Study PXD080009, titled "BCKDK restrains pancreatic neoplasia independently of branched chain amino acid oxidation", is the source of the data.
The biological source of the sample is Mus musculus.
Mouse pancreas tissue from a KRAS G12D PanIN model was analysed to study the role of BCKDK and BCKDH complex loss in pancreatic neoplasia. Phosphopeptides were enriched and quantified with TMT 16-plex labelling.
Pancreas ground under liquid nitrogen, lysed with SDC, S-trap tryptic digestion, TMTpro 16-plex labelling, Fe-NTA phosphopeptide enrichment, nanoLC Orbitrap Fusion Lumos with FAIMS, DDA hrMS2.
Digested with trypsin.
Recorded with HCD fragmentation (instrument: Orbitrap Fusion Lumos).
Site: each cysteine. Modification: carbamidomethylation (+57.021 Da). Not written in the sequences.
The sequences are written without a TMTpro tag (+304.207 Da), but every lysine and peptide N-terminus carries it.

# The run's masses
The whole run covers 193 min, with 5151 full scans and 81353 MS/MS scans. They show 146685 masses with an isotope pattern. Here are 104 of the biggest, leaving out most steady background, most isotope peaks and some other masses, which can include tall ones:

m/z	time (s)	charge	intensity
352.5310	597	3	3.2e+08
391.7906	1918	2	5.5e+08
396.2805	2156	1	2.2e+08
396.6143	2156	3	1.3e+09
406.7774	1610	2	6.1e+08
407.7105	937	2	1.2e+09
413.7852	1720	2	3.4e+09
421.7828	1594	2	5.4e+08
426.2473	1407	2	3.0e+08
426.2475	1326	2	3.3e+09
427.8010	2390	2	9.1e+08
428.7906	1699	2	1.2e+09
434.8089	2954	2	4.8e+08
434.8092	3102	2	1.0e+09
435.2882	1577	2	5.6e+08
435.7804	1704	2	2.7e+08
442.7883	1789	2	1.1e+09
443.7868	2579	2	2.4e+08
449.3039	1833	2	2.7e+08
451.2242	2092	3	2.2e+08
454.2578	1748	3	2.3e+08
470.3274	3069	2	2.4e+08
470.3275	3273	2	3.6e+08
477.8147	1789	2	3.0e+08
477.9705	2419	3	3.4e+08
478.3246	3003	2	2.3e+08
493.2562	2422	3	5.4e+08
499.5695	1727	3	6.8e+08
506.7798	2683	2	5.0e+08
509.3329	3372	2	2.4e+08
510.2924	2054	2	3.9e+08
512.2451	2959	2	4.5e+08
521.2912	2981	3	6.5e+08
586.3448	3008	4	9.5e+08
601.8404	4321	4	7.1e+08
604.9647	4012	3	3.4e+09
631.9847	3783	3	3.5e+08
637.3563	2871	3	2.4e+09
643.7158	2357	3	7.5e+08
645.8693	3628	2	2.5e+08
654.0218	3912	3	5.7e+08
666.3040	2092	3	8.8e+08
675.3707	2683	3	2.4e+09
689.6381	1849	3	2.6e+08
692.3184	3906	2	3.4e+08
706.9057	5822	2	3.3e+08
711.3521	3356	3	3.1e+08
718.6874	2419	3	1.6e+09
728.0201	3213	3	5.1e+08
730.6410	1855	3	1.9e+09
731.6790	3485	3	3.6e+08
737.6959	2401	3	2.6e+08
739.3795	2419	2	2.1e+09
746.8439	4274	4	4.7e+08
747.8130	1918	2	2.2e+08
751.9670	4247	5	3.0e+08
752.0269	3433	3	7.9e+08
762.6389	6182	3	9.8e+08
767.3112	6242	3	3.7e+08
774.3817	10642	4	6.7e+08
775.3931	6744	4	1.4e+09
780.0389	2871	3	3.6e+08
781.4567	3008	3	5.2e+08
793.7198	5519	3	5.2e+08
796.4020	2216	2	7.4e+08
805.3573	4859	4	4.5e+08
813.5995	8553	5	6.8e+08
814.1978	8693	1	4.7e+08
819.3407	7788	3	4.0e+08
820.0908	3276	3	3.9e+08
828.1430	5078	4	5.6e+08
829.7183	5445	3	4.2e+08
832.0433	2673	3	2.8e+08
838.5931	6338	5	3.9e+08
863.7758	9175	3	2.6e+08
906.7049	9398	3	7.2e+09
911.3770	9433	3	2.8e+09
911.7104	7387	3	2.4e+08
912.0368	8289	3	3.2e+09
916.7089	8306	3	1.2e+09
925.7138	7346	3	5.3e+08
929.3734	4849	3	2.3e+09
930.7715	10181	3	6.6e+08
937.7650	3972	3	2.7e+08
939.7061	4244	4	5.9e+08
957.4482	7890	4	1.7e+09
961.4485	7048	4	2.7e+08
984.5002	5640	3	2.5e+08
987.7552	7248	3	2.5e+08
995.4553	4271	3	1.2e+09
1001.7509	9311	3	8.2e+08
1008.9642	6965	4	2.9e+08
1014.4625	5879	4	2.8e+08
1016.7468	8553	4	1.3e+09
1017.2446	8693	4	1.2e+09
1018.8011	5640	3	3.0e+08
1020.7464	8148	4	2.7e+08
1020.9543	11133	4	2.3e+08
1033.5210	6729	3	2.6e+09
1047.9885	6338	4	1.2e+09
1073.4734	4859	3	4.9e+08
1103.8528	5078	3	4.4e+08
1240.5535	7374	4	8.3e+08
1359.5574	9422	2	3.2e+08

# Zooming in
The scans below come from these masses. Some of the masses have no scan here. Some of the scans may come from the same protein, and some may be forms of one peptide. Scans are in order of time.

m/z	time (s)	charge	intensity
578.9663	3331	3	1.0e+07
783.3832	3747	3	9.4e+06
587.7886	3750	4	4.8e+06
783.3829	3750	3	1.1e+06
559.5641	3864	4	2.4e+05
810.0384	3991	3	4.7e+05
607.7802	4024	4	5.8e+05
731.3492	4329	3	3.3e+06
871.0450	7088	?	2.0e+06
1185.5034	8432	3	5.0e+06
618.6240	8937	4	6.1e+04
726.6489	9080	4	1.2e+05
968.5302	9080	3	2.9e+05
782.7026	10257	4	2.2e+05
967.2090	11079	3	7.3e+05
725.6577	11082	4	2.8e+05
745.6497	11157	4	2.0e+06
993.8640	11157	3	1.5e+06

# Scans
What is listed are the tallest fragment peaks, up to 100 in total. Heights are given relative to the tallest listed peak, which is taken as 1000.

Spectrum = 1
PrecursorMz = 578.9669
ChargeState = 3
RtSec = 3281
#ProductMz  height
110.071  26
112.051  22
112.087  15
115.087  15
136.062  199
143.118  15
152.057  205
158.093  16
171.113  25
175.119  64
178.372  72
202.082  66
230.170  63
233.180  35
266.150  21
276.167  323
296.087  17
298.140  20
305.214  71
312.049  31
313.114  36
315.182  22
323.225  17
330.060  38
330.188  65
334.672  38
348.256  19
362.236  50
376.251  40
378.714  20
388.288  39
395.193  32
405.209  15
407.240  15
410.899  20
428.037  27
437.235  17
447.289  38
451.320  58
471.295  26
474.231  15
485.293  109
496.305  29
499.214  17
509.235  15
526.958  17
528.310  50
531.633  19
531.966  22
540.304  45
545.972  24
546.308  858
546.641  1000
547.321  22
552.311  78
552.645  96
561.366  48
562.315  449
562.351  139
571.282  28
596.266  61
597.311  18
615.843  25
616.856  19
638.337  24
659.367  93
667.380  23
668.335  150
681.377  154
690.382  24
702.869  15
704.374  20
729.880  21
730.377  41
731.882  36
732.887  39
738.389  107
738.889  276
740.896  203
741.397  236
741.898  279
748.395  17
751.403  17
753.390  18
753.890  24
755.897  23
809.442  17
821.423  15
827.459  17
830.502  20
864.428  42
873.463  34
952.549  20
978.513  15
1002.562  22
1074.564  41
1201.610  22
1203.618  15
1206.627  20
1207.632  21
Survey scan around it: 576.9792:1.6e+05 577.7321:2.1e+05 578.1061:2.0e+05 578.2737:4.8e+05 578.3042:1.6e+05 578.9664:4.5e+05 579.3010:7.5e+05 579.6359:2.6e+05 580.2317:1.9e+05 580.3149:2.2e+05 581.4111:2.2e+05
Peptide matches: {"GPSPLGRPPS(+79.97)ETR": "very high"}
Explained peaks: 546.641 [precursor-H3PO4+++ 13C] | 546.308 [precursor-H3PO4+++] | 276.167 [y(2)+] | 681.377 [b(11)-H3PO4++] | 668.335 [y(6)-H3PO4+] | 485.293 [b(7)++] | 305.214 [whole tag] | 175.119 [y(1)+] | 362.236 [b(1)+] | 528.310 [b(3)-H2O+] | 334.672 [y(6)-H3PO4++] | 571.282 [y(5)-H3PO4+] | 638.337 [y(12)-H3PO4++] | 952.549 [b(7)-NH3+] | 616.856 [b(10)-H3PO4++] | 158.093 [y(1)-NH3+] | 112.087 [Imm-R-NH3] | 405.209 [y(3)+] | 474.231 [y(4)-H3PO4+]

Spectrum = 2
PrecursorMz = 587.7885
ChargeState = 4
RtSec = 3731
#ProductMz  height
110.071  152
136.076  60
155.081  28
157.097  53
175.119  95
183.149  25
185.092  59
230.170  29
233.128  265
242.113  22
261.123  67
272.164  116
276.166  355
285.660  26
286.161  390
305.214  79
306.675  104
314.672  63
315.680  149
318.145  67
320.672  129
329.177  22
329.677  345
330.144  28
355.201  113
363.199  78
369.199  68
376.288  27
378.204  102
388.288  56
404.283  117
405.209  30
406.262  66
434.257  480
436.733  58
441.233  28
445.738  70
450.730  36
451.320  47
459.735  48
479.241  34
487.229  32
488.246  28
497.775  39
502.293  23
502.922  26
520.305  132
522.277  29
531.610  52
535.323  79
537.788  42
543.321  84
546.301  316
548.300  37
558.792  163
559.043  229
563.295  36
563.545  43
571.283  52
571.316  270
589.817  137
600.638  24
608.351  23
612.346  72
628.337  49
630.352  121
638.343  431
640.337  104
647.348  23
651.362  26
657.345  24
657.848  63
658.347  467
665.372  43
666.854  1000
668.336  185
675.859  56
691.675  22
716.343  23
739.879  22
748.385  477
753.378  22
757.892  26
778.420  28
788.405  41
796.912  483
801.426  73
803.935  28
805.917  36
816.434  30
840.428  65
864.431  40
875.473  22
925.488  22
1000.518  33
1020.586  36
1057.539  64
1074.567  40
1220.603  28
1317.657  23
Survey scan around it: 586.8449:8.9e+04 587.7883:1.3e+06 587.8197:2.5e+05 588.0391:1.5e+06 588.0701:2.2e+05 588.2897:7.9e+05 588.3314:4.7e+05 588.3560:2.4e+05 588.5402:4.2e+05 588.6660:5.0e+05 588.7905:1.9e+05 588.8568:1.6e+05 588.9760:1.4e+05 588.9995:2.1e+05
Against scan 1, the neutral mass is about 613.25 Da heavier. The peaks in common include that scan's y(1)+, y(2)+ and y(3)+.
Peptide matches: {"EHSPYGPSPLGRPPS(+79.97)ETR": "very high"}
Explained peaks: 666.854 [y(13)-H3PO4++] | 796.912 [y(15)-H3PO4++] | 434.257 [b(1)+] | 748.385 [y(14)-H3PO4++] | 658.347 [b(3)+] | 638.343 [y(12)-H3PO4++] | 286.161 [b(2)++] | 276.166 [y(2)+] | 329.677 [b(3)++] | 546.301 [y(10)-H3PO4++] | 571.316 [b(2)+] | 233.128 [int(PY-CO)] | 668.336 [y(6)-H3PO4+] | 110.071 [Imm-H] | 589.817 [y(11)-H3PO4++] | 320.672 [b(3)-H2O++] | 630.352 [a(3)+] | 640.337 [b(3)-H2O+] | 378.204 [b(4)++] | 175.119 [y(1)+] | 543.321 [a(2)+] | 305.214 [whole tag] | 369.199 [b(4)-H2O++] | 261.123 [int(PY)] | 318.145 [int(PYG)] | 406.262 [a(1)+] | 840.428 [y(16)-H3PO4++] | 136.076 [Imm-Y] | 185.092 [int(SP)] | 157.097 [int(SP-CO)] | 571.283 [y(5)-H3PO4+] | 459.735 [b(5)++] | 563.545 [precursor-H3PO4++++ 13C] | 497.775 [y(9)-H3PO4++] | 563.295 [precursor-H3PO4++++] | 450.730 [b(5)-H2O++] | 479.241 [b(6)-H2O++] | 405.209 [y(3)+] | 441.233 [y(8)-H3PO4++] | 488.246 [b(6)++] | 155.081 [int(GP)] | 608.351 [int(PSPLGR)] | 242.113 [int(GPS)]

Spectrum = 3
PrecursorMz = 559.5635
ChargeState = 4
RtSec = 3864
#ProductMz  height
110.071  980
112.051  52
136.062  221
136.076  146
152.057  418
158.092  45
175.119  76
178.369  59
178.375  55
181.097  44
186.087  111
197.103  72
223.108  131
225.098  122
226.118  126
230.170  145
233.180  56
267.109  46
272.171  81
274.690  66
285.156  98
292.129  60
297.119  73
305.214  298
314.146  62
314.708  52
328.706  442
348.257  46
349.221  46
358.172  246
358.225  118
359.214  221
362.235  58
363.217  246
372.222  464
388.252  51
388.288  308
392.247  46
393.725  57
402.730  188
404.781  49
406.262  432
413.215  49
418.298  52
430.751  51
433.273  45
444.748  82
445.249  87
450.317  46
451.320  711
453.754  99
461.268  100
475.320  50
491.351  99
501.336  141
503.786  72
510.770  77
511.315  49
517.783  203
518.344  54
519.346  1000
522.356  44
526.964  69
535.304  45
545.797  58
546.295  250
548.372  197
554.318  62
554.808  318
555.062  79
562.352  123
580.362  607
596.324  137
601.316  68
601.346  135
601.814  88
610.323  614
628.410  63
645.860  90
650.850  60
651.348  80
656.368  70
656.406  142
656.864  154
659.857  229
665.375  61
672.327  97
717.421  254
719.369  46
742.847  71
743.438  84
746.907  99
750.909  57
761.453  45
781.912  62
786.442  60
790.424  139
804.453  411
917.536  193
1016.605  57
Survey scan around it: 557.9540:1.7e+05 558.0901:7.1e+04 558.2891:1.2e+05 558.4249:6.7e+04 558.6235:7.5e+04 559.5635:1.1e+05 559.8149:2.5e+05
Peptide matches: {"TIHSYQGQVISHEK": "very high"}
Explained peaks: 519.346 [b(2)+] | 110.071 [Imm-H] | 451.320 [y(1)+] | 610.323 [b(8)++] | 580.362 [y(2)+] | 372.222 [b(4)++] | 328.706 [b(3)++] | 406.262 [b(1)+] | 804.453 [y(4)+] | 305.214 [whole tag] | 717.421 [y(3)+] | 546.295 [b(7)++] | 363.217 [b(4)-H2O++] | 659.857 [b(9)++] | 359.214 [y(3)++] | 517.783 [b(6)++] | 917.536 [y(5)+] | 402.730 [y(4)++] | 656.864 [y(9)-NH3++] | 136.076 [Imm-Y] | 656.406 [b(3)+] | 501.336 [b(2)-H2O+] | 790.424 [y(11)++] | 601.346 [y(8)++] | 562.352 [y(2)-H2O+] | 225.098 [int(HS)] | 186.087 [int(QG)] | 491.351 [a(2)+] | 746.907 [y(10)++] | 453.754 [b(5)++] | 285.156 [int(GQV)] | 601.814 [b(8)-NH3++] | 445.249 [b(5)-H2O++ 13C] | 743.438 [b(4)+] | 444.748 [b(5)-H2O++] | 651.348 [b(9)-NH3++] | 555.062 [precursor-H2O++++] | 197.103 [int(HS-CO)] | 656.368 [y(9)-H2O++] | 601.316 [b(8)-H2O++] | 628.410 [a(3)+] | 314.146 [int(QGQ)] | 781.912 [y(11)-NH3++] | 665.375 [y(9)++] | 650.850 [b(9)-H2O++] | 292.129 [int(YQ)] | 786.442 [y(4)-H2O+] | 393.725 [y(4)-H2O++] | 750.909 [b(11)-H2O++] | 1016.605 [y(6)+] | 413.215 [int(QGQV)] | 267.109 [int(HE)] | 158.092 [int(QG-CO)]

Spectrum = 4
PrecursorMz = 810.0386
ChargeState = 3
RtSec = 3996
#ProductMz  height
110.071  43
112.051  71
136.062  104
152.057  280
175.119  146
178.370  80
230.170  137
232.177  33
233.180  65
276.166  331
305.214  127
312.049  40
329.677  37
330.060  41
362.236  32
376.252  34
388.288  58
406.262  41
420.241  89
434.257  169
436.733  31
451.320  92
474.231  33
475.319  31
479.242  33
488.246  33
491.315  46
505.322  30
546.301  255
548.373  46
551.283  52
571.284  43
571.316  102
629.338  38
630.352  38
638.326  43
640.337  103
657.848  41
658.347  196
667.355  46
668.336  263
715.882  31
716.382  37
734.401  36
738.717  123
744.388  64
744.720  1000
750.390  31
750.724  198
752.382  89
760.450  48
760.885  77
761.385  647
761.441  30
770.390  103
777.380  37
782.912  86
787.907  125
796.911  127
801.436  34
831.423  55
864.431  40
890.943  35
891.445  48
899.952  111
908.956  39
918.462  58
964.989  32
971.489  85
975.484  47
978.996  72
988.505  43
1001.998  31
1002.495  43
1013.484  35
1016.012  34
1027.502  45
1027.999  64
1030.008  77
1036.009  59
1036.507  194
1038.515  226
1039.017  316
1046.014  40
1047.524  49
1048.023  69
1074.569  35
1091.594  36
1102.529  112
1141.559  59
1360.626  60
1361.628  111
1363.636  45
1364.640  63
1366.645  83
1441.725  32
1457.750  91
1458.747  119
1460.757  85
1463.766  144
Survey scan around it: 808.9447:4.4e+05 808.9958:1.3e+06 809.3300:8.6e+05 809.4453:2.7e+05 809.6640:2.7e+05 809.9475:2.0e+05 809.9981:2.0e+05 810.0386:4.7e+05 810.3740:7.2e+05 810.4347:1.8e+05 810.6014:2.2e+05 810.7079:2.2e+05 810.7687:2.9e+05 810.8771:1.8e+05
Relative to scan 2, this peptide measures about 79.97 Da heavier. Recurring here: scan 2's b(1)+, b(2)+, b(3)+, b(3)++, b(6)++, y(1)+ and y(2)+.
Peptide matches: {"EHSPYGPS(+79.97)PLGRPPS(+79.97)ETR": "very high"}
Explained peaks: 276.166 [y(2)+] | 668.336 [y(6)-H3PO4+] | 546.301 [y(10)-H3PO4++] | 658.347 [b(3)+] | 434.257 [b(1)+] | 175.119 [y(1)+] | 305.214 [whole tag] | 640.337 [b(3)-H2O+] | 571.316 [b(2)+] | 782.912 [b(12)-H3PO4++] | 1141.559 [b(8)-H3PO4+] | 918.462 [b(5)+] | 975.484 [b(6)+] | 110.071 [Imm-H] | 571.284 [y(5)-H3PO4+] | 406.262 [a(1)+] | 630.352 [a(3)+] | 329.677 [b(3)++] | 777.380 [precursor-H3PO4+++] | 1091.594 [y(10)-H3PO4+] | 474.231 [y(4)-H3PO4+] | 488.246 [b(6)++] | 479.242 [b(6)-H2O++]

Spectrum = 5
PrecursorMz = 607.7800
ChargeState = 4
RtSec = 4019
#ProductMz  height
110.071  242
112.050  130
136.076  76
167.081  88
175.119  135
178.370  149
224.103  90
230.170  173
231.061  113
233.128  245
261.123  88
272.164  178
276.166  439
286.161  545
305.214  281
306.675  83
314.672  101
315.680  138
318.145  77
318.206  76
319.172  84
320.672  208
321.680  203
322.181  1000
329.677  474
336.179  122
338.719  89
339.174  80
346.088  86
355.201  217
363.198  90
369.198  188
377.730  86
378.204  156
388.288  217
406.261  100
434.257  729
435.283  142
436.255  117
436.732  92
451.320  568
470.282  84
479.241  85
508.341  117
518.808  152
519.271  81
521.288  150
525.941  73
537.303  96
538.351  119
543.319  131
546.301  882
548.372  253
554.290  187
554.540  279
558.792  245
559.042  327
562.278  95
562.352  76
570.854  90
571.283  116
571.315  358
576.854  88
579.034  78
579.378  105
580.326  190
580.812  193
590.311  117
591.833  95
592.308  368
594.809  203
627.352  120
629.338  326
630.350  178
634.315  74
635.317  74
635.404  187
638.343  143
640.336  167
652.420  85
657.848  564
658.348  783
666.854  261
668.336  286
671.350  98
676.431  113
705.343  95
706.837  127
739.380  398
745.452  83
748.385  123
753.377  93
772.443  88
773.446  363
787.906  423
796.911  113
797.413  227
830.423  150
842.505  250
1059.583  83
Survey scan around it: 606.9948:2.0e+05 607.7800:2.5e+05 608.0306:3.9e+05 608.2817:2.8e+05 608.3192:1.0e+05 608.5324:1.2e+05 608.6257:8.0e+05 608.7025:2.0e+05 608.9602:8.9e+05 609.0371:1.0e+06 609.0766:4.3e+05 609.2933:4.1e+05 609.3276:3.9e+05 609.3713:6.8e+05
The same neutral mass as scan 4, in a different charge state and at about the same time. A modification may sit on another residue here, which would move the fragments between the two sites. Recurring here: that scan's b(1)+, b(2)+, y(1)+ and y(2)+.
Peptide matches: {"EHS(+79.97)PYGPSPLGRPPS(+79.97)ETR": "moderate", "EHSPY(+79.97)GPSPLGRPPS(+79.97)ETR": "very low"}
The peaks do not settle the modification site.
Explained peaks, assuming the first: 546.301 [y(10)-H3PO4++] | 434.257 [b(1)+] | 286.161 [b(2)++] | 276.166 [y(2)+] | 571.315 [b(2)+] | 668.336 [y(6)-H3PO4+] | 305.214 [whole tag] | 666.854 [y(13)-H3PO4++] | 110.071 [Imm-H] | 320.672 [b(3)-H3PO4++] | 369.198 [b(4)-H3PO4++] | 640.336 [b(3)-H3PO4+] | 638.343 [y(12)-H3PO4++] | 175.119 [y(1)+] | 543.319 [a(2)+] | 706.837 [y(13)-H2O++] | 748.385 [y(14)-H3PO4++] | 571.283 [y(5)-H3PO4+] | 796.911 [y(15)-H3PO4++] | 406.261 [a(1)+] | 479.241 [b(6)-H3PO4++] | 318.145 [int(PYG)] | 136.076 [Imm-Y]

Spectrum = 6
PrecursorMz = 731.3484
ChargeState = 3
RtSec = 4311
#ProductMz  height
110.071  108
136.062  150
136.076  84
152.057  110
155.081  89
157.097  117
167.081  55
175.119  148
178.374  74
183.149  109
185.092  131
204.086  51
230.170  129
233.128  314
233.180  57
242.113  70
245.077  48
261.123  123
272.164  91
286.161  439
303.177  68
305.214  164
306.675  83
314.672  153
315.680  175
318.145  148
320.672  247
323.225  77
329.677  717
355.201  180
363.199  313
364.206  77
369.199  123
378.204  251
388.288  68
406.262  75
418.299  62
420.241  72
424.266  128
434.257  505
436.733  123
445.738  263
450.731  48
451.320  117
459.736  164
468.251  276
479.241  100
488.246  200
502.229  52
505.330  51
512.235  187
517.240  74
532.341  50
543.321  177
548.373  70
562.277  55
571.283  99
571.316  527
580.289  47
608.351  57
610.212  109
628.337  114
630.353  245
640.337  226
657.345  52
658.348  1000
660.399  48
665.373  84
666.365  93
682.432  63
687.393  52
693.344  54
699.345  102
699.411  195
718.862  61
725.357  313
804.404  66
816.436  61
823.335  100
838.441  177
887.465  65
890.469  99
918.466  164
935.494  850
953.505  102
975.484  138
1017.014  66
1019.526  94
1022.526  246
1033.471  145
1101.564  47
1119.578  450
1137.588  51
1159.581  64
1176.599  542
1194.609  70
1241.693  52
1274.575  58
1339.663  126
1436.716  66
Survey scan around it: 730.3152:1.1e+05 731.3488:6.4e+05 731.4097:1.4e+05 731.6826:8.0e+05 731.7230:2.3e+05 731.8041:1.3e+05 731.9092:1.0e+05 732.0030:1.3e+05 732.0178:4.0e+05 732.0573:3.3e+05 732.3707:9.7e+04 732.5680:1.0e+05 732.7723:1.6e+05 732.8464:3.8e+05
Relative to scan 2, this peptide measures about 156.10 Da lighter. The peaks in common include scan 2's b(1)+, b(2)+, b(2)++, b(3)+, b(3)++, b(4)++, b(5)++ and b(6)++.
Peptide matches: {"EHSPYGPSPLGRPPS(+79.97)ET": "low", "EHSPYGPSPLGRPPSET(+79.97)": "low"}
The peaks do not settle the modification site.
Explained peaks, assuming the first: 658.348 [b(3)+] | 935.494 [y(9)-H3PO4+] | 329.677 [b(3)++] | 1176.599 [y(12)-H3PO4+] | 571.316 [b(2)+] | 434.257 [b(1)+] | 1119.578 [y(11)-H3PO4+] | 286.161 [b(2)++] | 233.128 [int(PY-CO)] | 468.251 [y(9)-H3PO4++] | 378.204 [b(4)++] | 320.672 [b(3)-H2O++] | 1022.526 [y(10)-H3PO4+] | 630.353 [a(3)+] | 640.337 [b(3)-H2O+] | 488.246 [b(6)++] | 512.235 [y(5)-H3PO4+] | 838.441 [y(8)-H3PO4+] | 543.321 [a(2)+] | 459.736 [b(5)++] | 918.466 [b(5)+] | 305.214 [whole tag] | 318.145 [int(PYG)] | 1033.471 [y(9)+] | 975.484 [b(6)+] | 185.092 [int(SP)] | 424.266 [int(PLGR)] | 1339.663 [y(13)-H3PO4+] | 369.199 [b(4)-H2O++] | 261.123 [int(PY)] | 157.097 [int(SP-CO)] | 610.212 [y(5)+] | 110.071 [Imm-H] | 823.335 [y(7)+] | 479.241 [b(6)-H2O++] | 571.283 [b(8)-H2O++] | 890.469 [a(5)+] | 155.081 [int(GP)] | 136.076 [Imm-Y] | 406.262 [a(1)+] | 517.240 [y(9)++] | 242.113 [int(GPS)] | 1436.716 [y(14)-H3PO4+] | 1159.581 [b(8)+] | 718.862 [y(14)-H3PO4++] | 1274.575 [y(12)+] | 608.351 [int(PSPLGR)] | 167.081 [int(SP-H2O)] | 502.229 [int(PYGPS)] | 450.731 [b(5)-H2O++] | 580.289 [b(8)++]

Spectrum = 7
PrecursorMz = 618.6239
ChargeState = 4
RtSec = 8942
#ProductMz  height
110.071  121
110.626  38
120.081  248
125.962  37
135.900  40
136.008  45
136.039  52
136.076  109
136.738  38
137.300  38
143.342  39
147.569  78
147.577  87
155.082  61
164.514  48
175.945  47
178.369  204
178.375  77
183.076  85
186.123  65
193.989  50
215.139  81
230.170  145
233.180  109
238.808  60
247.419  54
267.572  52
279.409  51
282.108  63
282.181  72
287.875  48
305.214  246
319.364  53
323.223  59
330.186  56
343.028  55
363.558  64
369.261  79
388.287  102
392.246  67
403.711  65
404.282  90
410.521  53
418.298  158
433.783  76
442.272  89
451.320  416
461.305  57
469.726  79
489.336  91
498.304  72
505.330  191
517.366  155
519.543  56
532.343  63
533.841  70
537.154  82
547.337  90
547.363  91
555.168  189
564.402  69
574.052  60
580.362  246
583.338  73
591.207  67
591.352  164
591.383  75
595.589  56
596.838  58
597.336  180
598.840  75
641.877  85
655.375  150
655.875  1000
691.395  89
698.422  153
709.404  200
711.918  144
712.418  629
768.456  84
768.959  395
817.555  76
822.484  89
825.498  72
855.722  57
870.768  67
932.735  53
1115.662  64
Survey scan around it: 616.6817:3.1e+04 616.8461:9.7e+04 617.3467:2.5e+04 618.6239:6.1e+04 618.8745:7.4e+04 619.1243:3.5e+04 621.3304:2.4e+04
Peptide matches: {"SKLEDEILLLEEK": "very high"}
Explained peaks: 655.875 [b(6)++] | 712.418 [b(7)++] | 451.320 [y(1)+] | 768.959 [b(8)++] | 305.214 [whole tag] | 580.362 [y(2)+] | 709.404 [y(3)+] | 591.352 [b(5)++] | 691.395 [y(3)-H2O+] | 822.484 [y(4)+] | 825.498 [b(9)++] | 533.841 [b(4)++] | 392.246 [b(1)+]

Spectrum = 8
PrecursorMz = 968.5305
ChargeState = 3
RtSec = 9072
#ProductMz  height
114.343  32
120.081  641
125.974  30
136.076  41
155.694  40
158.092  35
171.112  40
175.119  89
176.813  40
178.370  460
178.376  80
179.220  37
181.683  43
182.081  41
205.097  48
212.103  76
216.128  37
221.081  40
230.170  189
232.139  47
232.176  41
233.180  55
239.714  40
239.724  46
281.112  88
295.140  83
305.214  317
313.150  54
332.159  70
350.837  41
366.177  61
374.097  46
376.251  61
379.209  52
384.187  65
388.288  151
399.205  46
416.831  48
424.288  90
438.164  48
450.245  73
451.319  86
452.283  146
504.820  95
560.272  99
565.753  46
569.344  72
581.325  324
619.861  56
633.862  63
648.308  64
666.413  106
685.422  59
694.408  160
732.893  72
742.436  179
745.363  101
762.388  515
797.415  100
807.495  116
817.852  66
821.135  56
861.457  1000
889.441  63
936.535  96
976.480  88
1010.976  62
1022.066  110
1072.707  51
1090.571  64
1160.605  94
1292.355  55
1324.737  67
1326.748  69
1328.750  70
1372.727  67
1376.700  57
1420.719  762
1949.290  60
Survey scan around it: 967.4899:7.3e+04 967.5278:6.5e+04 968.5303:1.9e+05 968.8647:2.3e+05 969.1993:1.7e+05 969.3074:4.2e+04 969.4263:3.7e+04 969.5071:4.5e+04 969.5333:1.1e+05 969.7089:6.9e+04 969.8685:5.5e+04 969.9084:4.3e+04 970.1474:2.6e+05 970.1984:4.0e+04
Peptide matches: {"FELLEKDPYALDVPNTAFGR": "very high"}
Explained peaks: 861.457 [y(8)+] | 1420.719 [y(13)+] | 120.081 [Imm-F] | 762.388 [y(7)+] | 581.325 [b(2)+] | 305.214 [whole tag] | 742.436 [b(7)++] | 694.408 [b(3)+] | 452.283 [b(1)+] | 807.495 [b(4)+] | 1022.066 [b(12)++] | 666.413 [a(3)+] | 745.363 [y(7)-NH3+] | 560.272 [int(PYALD)] | 936.535 [b(5)+] | 1160.605 [y(11)+] | 424.288 [a(1)+] | 175.119 [y(1)+] | 976.480 [y(9)+] | 295.140 [int(PNT-H2O)] | 212.103 [int(PN)] | 450.245 [y(4)+] | 332.159 [int(PYA)] | 384.187 [int(PNTA)] | 648.308 [y(6)-NH3+] | 313.150 [int(PNT)] | 379.209 [y(3)+] | 205.097 [int(FG)] | 232.139 [y(2)+] | 136.076 [Imm-Y] | 158.092 [y(1)-NH3+]

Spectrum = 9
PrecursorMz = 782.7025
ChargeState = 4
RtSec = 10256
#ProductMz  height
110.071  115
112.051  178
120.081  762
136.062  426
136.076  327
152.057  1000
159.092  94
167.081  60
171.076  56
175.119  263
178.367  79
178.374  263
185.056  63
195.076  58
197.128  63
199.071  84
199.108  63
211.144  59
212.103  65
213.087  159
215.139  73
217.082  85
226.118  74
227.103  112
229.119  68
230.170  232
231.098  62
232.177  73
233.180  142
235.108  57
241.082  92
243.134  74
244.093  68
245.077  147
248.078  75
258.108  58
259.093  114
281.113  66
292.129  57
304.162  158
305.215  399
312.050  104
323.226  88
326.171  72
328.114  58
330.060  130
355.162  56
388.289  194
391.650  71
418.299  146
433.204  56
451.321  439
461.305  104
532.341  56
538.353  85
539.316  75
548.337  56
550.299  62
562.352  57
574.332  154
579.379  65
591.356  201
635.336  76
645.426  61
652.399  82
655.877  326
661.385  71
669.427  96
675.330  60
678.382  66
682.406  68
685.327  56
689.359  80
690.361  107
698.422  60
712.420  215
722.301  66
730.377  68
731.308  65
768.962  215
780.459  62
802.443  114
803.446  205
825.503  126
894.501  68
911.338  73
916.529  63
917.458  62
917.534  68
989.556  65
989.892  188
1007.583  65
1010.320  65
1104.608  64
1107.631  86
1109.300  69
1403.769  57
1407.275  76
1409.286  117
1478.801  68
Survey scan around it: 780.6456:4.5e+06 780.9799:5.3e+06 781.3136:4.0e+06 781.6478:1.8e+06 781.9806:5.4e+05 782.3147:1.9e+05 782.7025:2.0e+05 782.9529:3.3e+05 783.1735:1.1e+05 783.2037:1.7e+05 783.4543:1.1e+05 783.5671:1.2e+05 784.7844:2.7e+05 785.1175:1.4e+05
Relative to scan 7, this peptide measures about 656.31 Da heavier. The peaks in common include that scan's b(5)++, b(6)++, b(7)++, b(8)++ and b(9)++. Shifted by that mass: that scan's y(1)+ to 1107.631 (y(6)+ here), y(4)+ to 1478.801 (y(9)+ here).
Peptide matches: {"SKLEDEILLLEEKLEEER": "high"}
Explained peaks: 305.215 [whole tag] | 655.877 [b(6)++] | 175.119 [y(1)+] | 712.420 [b(7)++] | 768.962 [b(8)++] | 591.356 [b(5)++] | 304.162 [y(2)+] | 825.503 [b(9)++] | 1107.631 [y(6)+] | 1478.801 [y(9)+] | 675.330 [y(5)+] | 433.204 [y(3)+]

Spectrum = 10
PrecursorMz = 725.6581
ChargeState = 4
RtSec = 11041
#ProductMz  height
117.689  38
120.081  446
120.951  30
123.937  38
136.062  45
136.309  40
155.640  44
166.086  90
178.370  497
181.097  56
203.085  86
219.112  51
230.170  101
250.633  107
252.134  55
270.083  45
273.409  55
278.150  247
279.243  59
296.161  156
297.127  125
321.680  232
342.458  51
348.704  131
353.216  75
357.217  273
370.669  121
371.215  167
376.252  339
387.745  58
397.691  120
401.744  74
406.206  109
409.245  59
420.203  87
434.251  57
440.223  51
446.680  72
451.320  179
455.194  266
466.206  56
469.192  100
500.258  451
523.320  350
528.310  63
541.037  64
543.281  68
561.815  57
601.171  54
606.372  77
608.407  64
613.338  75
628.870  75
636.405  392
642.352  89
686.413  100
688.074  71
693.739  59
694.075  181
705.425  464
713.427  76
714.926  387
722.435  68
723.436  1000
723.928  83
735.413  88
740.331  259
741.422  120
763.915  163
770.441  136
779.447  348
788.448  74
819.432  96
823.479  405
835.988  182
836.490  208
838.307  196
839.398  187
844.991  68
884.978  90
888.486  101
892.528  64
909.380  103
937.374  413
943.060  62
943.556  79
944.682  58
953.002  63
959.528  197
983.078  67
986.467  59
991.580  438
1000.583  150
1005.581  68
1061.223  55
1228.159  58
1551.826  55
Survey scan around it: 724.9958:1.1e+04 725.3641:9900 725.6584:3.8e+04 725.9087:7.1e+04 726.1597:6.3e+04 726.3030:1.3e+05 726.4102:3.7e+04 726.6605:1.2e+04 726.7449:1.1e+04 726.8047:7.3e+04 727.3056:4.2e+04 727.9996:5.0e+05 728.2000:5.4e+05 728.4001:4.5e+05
Peptide matches: {"AFLSPPTLLEGPLRLS(+79.97)PLLPGGGGR": "very high"}
Explained peaks: 723.436 [b(4)+] | 705.425 [b(4)-H2O+] | 500.258 [y(6)+] | 120.081 [Imm-F] | 991.580 [y(20)-H3PO4++] | 823.479 [y(9)+] | 636.405 [b(3)+] | 714.926 [y(15)-H3PO4++] | 523.320 [b(2)+] | 779.447 [y(16)-H3PO4++] | 376.252 [b(1)+] | 278.150 [int(PPT-H2O)] | 836.490 [y(17)-H3PO4++ 13C] | 835.988 [y(17)-H3PO4++] | 763.915 [y(15)++] | 296.161 [int(PPT)] | 1000.583 [b(7)-H2O+] | 250.633 [y(6)++] | 686.413 [y(14)-H3PO4++] | 819.432 [y(16)-H2O++] | 884.978 [y(17)++] | 943.556 [y(19)-H3PO4++ 13C] | 613.338 [y(7)+] | 543.281 [y(11)-H2O++] | 1005.581 [y(11)-H3PO4+] | 892.528 [y(18)-H3PO4++] | 608.407 [a(3)+] | 943.060 [y(19)-H3PO4++] | 409.245 [int(PPTL)]

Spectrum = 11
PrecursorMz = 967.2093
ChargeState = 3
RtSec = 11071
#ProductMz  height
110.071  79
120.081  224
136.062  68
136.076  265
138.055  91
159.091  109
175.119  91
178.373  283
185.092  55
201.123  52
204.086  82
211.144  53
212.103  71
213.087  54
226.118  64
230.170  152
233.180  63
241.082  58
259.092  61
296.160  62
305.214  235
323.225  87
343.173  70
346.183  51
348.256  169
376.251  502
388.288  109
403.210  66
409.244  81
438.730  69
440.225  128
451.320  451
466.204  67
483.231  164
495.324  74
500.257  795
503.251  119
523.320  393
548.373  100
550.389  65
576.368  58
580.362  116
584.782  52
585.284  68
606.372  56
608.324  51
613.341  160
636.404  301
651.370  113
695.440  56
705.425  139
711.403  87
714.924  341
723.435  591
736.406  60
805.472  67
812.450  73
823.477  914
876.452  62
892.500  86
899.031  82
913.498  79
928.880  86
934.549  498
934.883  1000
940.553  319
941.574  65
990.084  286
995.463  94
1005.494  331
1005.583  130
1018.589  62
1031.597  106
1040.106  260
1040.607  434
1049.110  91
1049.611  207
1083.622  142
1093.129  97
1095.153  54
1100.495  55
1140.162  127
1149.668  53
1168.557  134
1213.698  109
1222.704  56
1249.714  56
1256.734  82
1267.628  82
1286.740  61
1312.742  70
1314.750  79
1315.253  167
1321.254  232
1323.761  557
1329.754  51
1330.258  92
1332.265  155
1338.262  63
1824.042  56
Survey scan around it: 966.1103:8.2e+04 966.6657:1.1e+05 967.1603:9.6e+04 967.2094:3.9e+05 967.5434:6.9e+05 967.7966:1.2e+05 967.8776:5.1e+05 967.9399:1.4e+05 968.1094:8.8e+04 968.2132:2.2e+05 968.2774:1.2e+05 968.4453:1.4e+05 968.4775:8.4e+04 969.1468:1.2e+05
The same neutral mass as scan 10, at another charge. Shared peaks include scan 10's b(1)+, b(2)+, b(3)+, b(4)+, y(6)+, y(7)+ and y(9)+.
Peptide matches: {"AFLSPPTLLEGPLRLS(+79.97)PLLPGGGGR": "very high"}
Explained peaks: 934.883 [precursor-H3PO4+++ 13C] | 823.477 [y(9)+] | 500.257 [y(6)+] | 723.435 [b(4)+] | 376.251 [b(1)+] | 934.549 [precursor-H3PO4+++] | 1040.607 [y(21)-H3PO4++ 13C] | 523.320 [b(2)+] | 714.924 [y(15)-H3PO4++] | 636.404 [b(3)+] | 990.084 [b(16)-H3PO4++] | 1040.106 [y(21)-H3PO4++] | 305.214 [whole tag] | 120.081 [Imm-F] | 348.256 [a(1)+] | 483.231 [y(6)-NH3+] | 613.341 [y(7)+] | 1083.622 [y(22)-H3PO4++] | 705.425 [b(4)-H2O+] | 1005.583 [y(11)-H3PO4+] | 1140.162 [y(23)-H3PO4++] | 651.370 [int(PPTLLE)] | 1213.698 [y(24)-H3PO4++] | 175.119 [y(1)+] | 892.500 [y(10)-H3PO4+] | 899.031 [b(14)++] | 409.244 [int(PPTL)] | 495.324 [a(2)+] | 212.103 [int(PGG)] | 1018.589 [b(7)+] | 296.160 [int(PPT)] | 695.440 [a(4)+] | 185.092 [int(SP)] | 1095.153 [b(18)-H3PO4++] | 211.144 [int(PL)] | 201.123 [int(LS)] | 346.183 [y(4)+]

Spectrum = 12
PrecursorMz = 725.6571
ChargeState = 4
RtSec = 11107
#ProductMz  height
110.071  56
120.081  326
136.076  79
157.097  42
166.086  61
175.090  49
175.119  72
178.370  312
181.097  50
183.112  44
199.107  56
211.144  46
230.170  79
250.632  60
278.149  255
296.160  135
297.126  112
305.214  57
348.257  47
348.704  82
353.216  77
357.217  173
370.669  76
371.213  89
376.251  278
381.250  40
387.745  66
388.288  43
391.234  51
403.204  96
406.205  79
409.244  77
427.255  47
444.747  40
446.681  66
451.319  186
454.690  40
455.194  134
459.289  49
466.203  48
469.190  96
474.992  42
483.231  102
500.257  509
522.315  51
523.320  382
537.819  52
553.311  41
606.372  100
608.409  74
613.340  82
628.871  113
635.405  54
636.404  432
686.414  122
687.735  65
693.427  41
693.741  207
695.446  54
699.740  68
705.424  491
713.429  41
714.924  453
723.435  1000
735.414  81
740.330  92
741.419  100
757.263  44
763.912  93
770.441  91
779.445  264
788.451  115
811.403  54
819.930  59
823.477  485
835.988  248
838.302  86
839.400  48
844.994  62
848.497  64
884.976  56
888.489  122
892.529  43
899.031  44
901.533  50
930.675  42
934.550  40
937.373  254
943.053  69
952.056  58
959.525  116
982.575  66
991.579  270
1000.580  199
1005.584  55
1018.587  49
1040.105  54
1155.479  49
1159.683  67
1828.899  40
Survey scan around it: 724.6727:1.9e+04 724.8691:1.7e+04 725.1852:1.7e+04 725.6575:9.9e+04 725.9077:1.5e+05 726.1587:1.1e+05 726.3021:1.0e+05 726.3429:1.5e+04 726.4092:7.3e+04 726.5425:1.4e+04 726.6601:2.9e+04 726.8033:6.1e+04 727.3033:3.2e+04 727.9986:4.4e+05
Same precursor as scan 10. The peaks in common include that scan's b(3)+, b(4)+, y(6)+, y(6)++, y(7)+, y(9)+, y(15)++ and y(17)++.
Peptide matches: {"AFLSPPTLLEGPLRLS(+79.97)PLLPGGGGR": "very high"}
Explained peaks: 723.435 [b(4)+] | 500.257 [y(6)+] | 705.424 [b(4)-H2O+] | 823.477 [y(9)+] | 714.924 [y(15)-H3PO4++] | 636.404 [b(3)+] | 523.320 [b(2)+] | 120.081 [Imm-F] | 376.251 [b(1)+] | 991.579 [y(20)-H3PO4++] | 779.445 [y(16)-H3PO4++] | 278.149 [int(PPT-H2O)] | 835.988 [y(17)-H3PO4++] | 1000.580 [b(7)-H2O+] | 296.160 [int(PPT)] | 686.414 [y(14)-H3PO4++] | 483.231 [y(6)-NH3+] | 403.204 [y(5)+] | 763.912 [y(15)++] | 613.340 [y(7)+] | 409.244 [int(PPTL)] | 608.409 [a(3)+] | 175.119 [y(1)+] | 943.053 [y(19)-H3PO4++] | 250.632 [y(6)++] | 305.214 [whole tag] | 199.107 [int(PT)] | 884.976 [y(17)++] | 1005.584 [y(11)-H3PO4+] | 1040.105 [y(21)-H3PO4++] | 181.097 [int(PT-H2O)] | 1018.587 [b(7)+] | 348.257 [a(1)+] | 211.144 [int(PL)] | 899.031 [b(14)++] | 892.529 [y(18)-H3PO4++] | 381.250 [int(LLPG)]

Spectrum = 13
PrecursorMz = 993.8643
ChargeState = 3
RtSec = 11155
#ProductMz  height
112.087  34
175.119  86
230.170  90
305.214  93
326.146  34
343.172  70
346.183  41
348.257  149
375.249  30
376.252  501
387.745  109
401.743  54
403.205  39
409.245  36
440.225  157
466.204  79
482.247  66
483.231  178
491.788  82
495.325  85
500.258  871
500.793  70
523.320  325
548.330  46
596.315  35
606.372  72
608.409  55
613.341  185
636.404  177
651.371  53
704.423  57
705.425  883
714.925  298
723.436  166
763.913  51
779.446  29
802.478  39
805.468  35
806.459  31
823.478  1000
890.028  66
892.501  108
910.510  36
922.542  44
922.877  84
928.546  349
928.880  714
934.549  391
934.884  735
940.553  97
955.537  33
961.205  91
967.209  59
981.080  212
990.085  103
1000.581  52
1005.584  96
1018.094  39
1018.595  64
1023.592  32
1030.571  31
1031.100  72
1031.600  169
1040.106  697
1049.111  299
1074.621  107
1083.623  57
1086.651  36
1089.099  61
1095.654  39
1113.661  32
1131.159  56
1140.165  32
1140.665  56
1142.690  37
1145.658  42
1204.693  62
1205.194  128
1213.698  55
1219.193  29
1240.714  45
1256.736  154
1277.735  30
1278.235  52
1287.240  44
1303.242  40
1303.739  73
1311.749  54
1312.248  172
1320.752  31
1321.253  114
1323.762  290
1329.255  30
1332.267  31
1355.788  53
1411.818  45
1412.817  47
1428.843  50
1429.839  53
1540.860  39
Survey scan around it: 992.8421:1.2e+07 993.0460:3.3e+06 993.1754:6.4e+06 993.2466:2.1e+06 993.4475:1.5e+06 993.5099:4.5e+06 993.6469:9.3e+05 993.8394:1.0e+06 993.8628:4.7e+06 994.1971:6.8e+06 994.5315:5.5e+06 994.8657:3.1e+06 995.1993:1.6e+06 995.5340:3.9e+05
Against scan 11, the neutral mass is about 79.97 Da heavier. The peaks in common include scan 11's b(1)+, b(2)+, b(3)+, y(1)+, y(4)+, y(6)+, y(7)+ and y(9)+.
Peptide matches: {"AFLS(+79.97)PPTLLEGPLRLS(+79.97)PLLPGGGGR": "high"}
Explained peaks: 823.478 [y(9)+] | 705.425 [b(4)-H3PO4+] | 500.258 [y(6)+] | 1040.106 [y(21)-H3PO4++] | 376.252 [b(1)+] | 523.320 [b(2)+] | 714.925 [y(15)-H3PO4++] | 613.341 [y(7)+] | 483.231 [y(6)-NH3+] | 636.404 [b(3)+] | 348.257 [a(1)+] | 892.501 [y(10)-H3PO4+] | 1005.584 [y(11)-H3PO4+] | 305.214 [whole tag] | 961.205 [precursor-H3PO4+++] | 175.119 [y(1)+] | 495.325 [a(2)+] | 890.028 [b(14)-H3PO4++] | 1089.099 [y(21)++] | 608.409 [a(3)+] | 1429.839 [y(15)-H3PO4+ 13C] | 1355.788 [b(10)-H3PO4+] | 651.371 [int(PPTLLE)] | 1000.581 [b(7)-H3PO4+] | 763.913 [y(15)++] | 1428.843 [y(15)-H3PO4+] | 1412.817 [b(11)-H3PO4+] | 346.183 [y(4)+] | 802.478 [b(5)-H3PO4+] | 403.205 [y(5)+] | 409.245 [int(PPTL)] | 596.315 [y(7)-NH3+] | 112.087 [Imm-R-NH3] | 326.146 [int(PGGGG)] | 1113.661 [b(8)-H3PO4+] | 806.459 [y(9)-NH3+] | 779.446 [y(16)-H3PO4++]

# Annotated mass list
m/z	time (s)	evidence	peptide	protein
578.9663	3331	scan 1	GPSPLGRPPS(+79.97)ETR	Mia2
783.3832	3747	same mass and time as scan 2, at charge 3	EHSPYGPSPLGRPPS(+79.97)ETR	Mia2
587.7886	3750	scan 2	EHSPYGPSPLGRPPS(+79.97)ETR	Mia2
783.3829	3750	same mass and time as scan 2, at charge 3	EHSPYGPSPLGRPPS(+79.97)ETR	Mia2
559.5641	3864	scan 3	TIHSYQGQVISHEK	Mia2
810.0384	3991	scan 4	EHSPYGPS(+79.97)PLGRPPS(+79.97)ETR	Mia2
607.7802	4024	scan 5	EHS(+79.97)PYGPSPLGRPPS(+79.97)ETR (site uncertain)	Mia2
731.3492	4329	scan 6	EHSPYGPSPLGRPPS(+79.97)ET (site uncertain)	Mia2
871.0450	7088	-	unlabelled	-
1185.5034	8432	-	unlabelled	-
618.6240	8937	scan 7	SKLEDEILLLEEK	Mia2
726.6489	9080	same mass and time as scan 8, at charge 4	FELLEKDPYALDVPNTAFGR	Mia2
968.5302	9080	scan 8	FELLEKDPYALDVPNTAFGR	Mia2
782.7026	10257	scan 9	SKLEDEILLLEEKLEEER	Mia2
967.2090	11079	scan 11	AFLSPPTLLEGPLRLS(+79.97)PLLPGGGGR	Mia2
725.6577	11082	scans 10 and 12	AFLSPPTLLEGPLRLS(+79.97)PLLPGGGGR	Mia2
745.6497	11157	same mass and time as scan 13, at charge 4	AFLS(+79.97)PPTLLEGPLRLS(+79.97)PLLPGGGGR	Mia2
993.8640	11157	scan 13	AFLS(+79.97)PPTLLEGPLRLS(+79.97)PLLPGGGGR	Mia2

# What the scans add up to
- Scans 1, 2, 3, 4, 5, 6, 7, 8, 9, 10, 11, 12 and 13: 8 peptides of Melanoma inhibitory activity protein 2 (Mia2, Q91ZV0). These scans cover residues 736-753, 1040-1053 and 1090-1152 of its 1396 residues.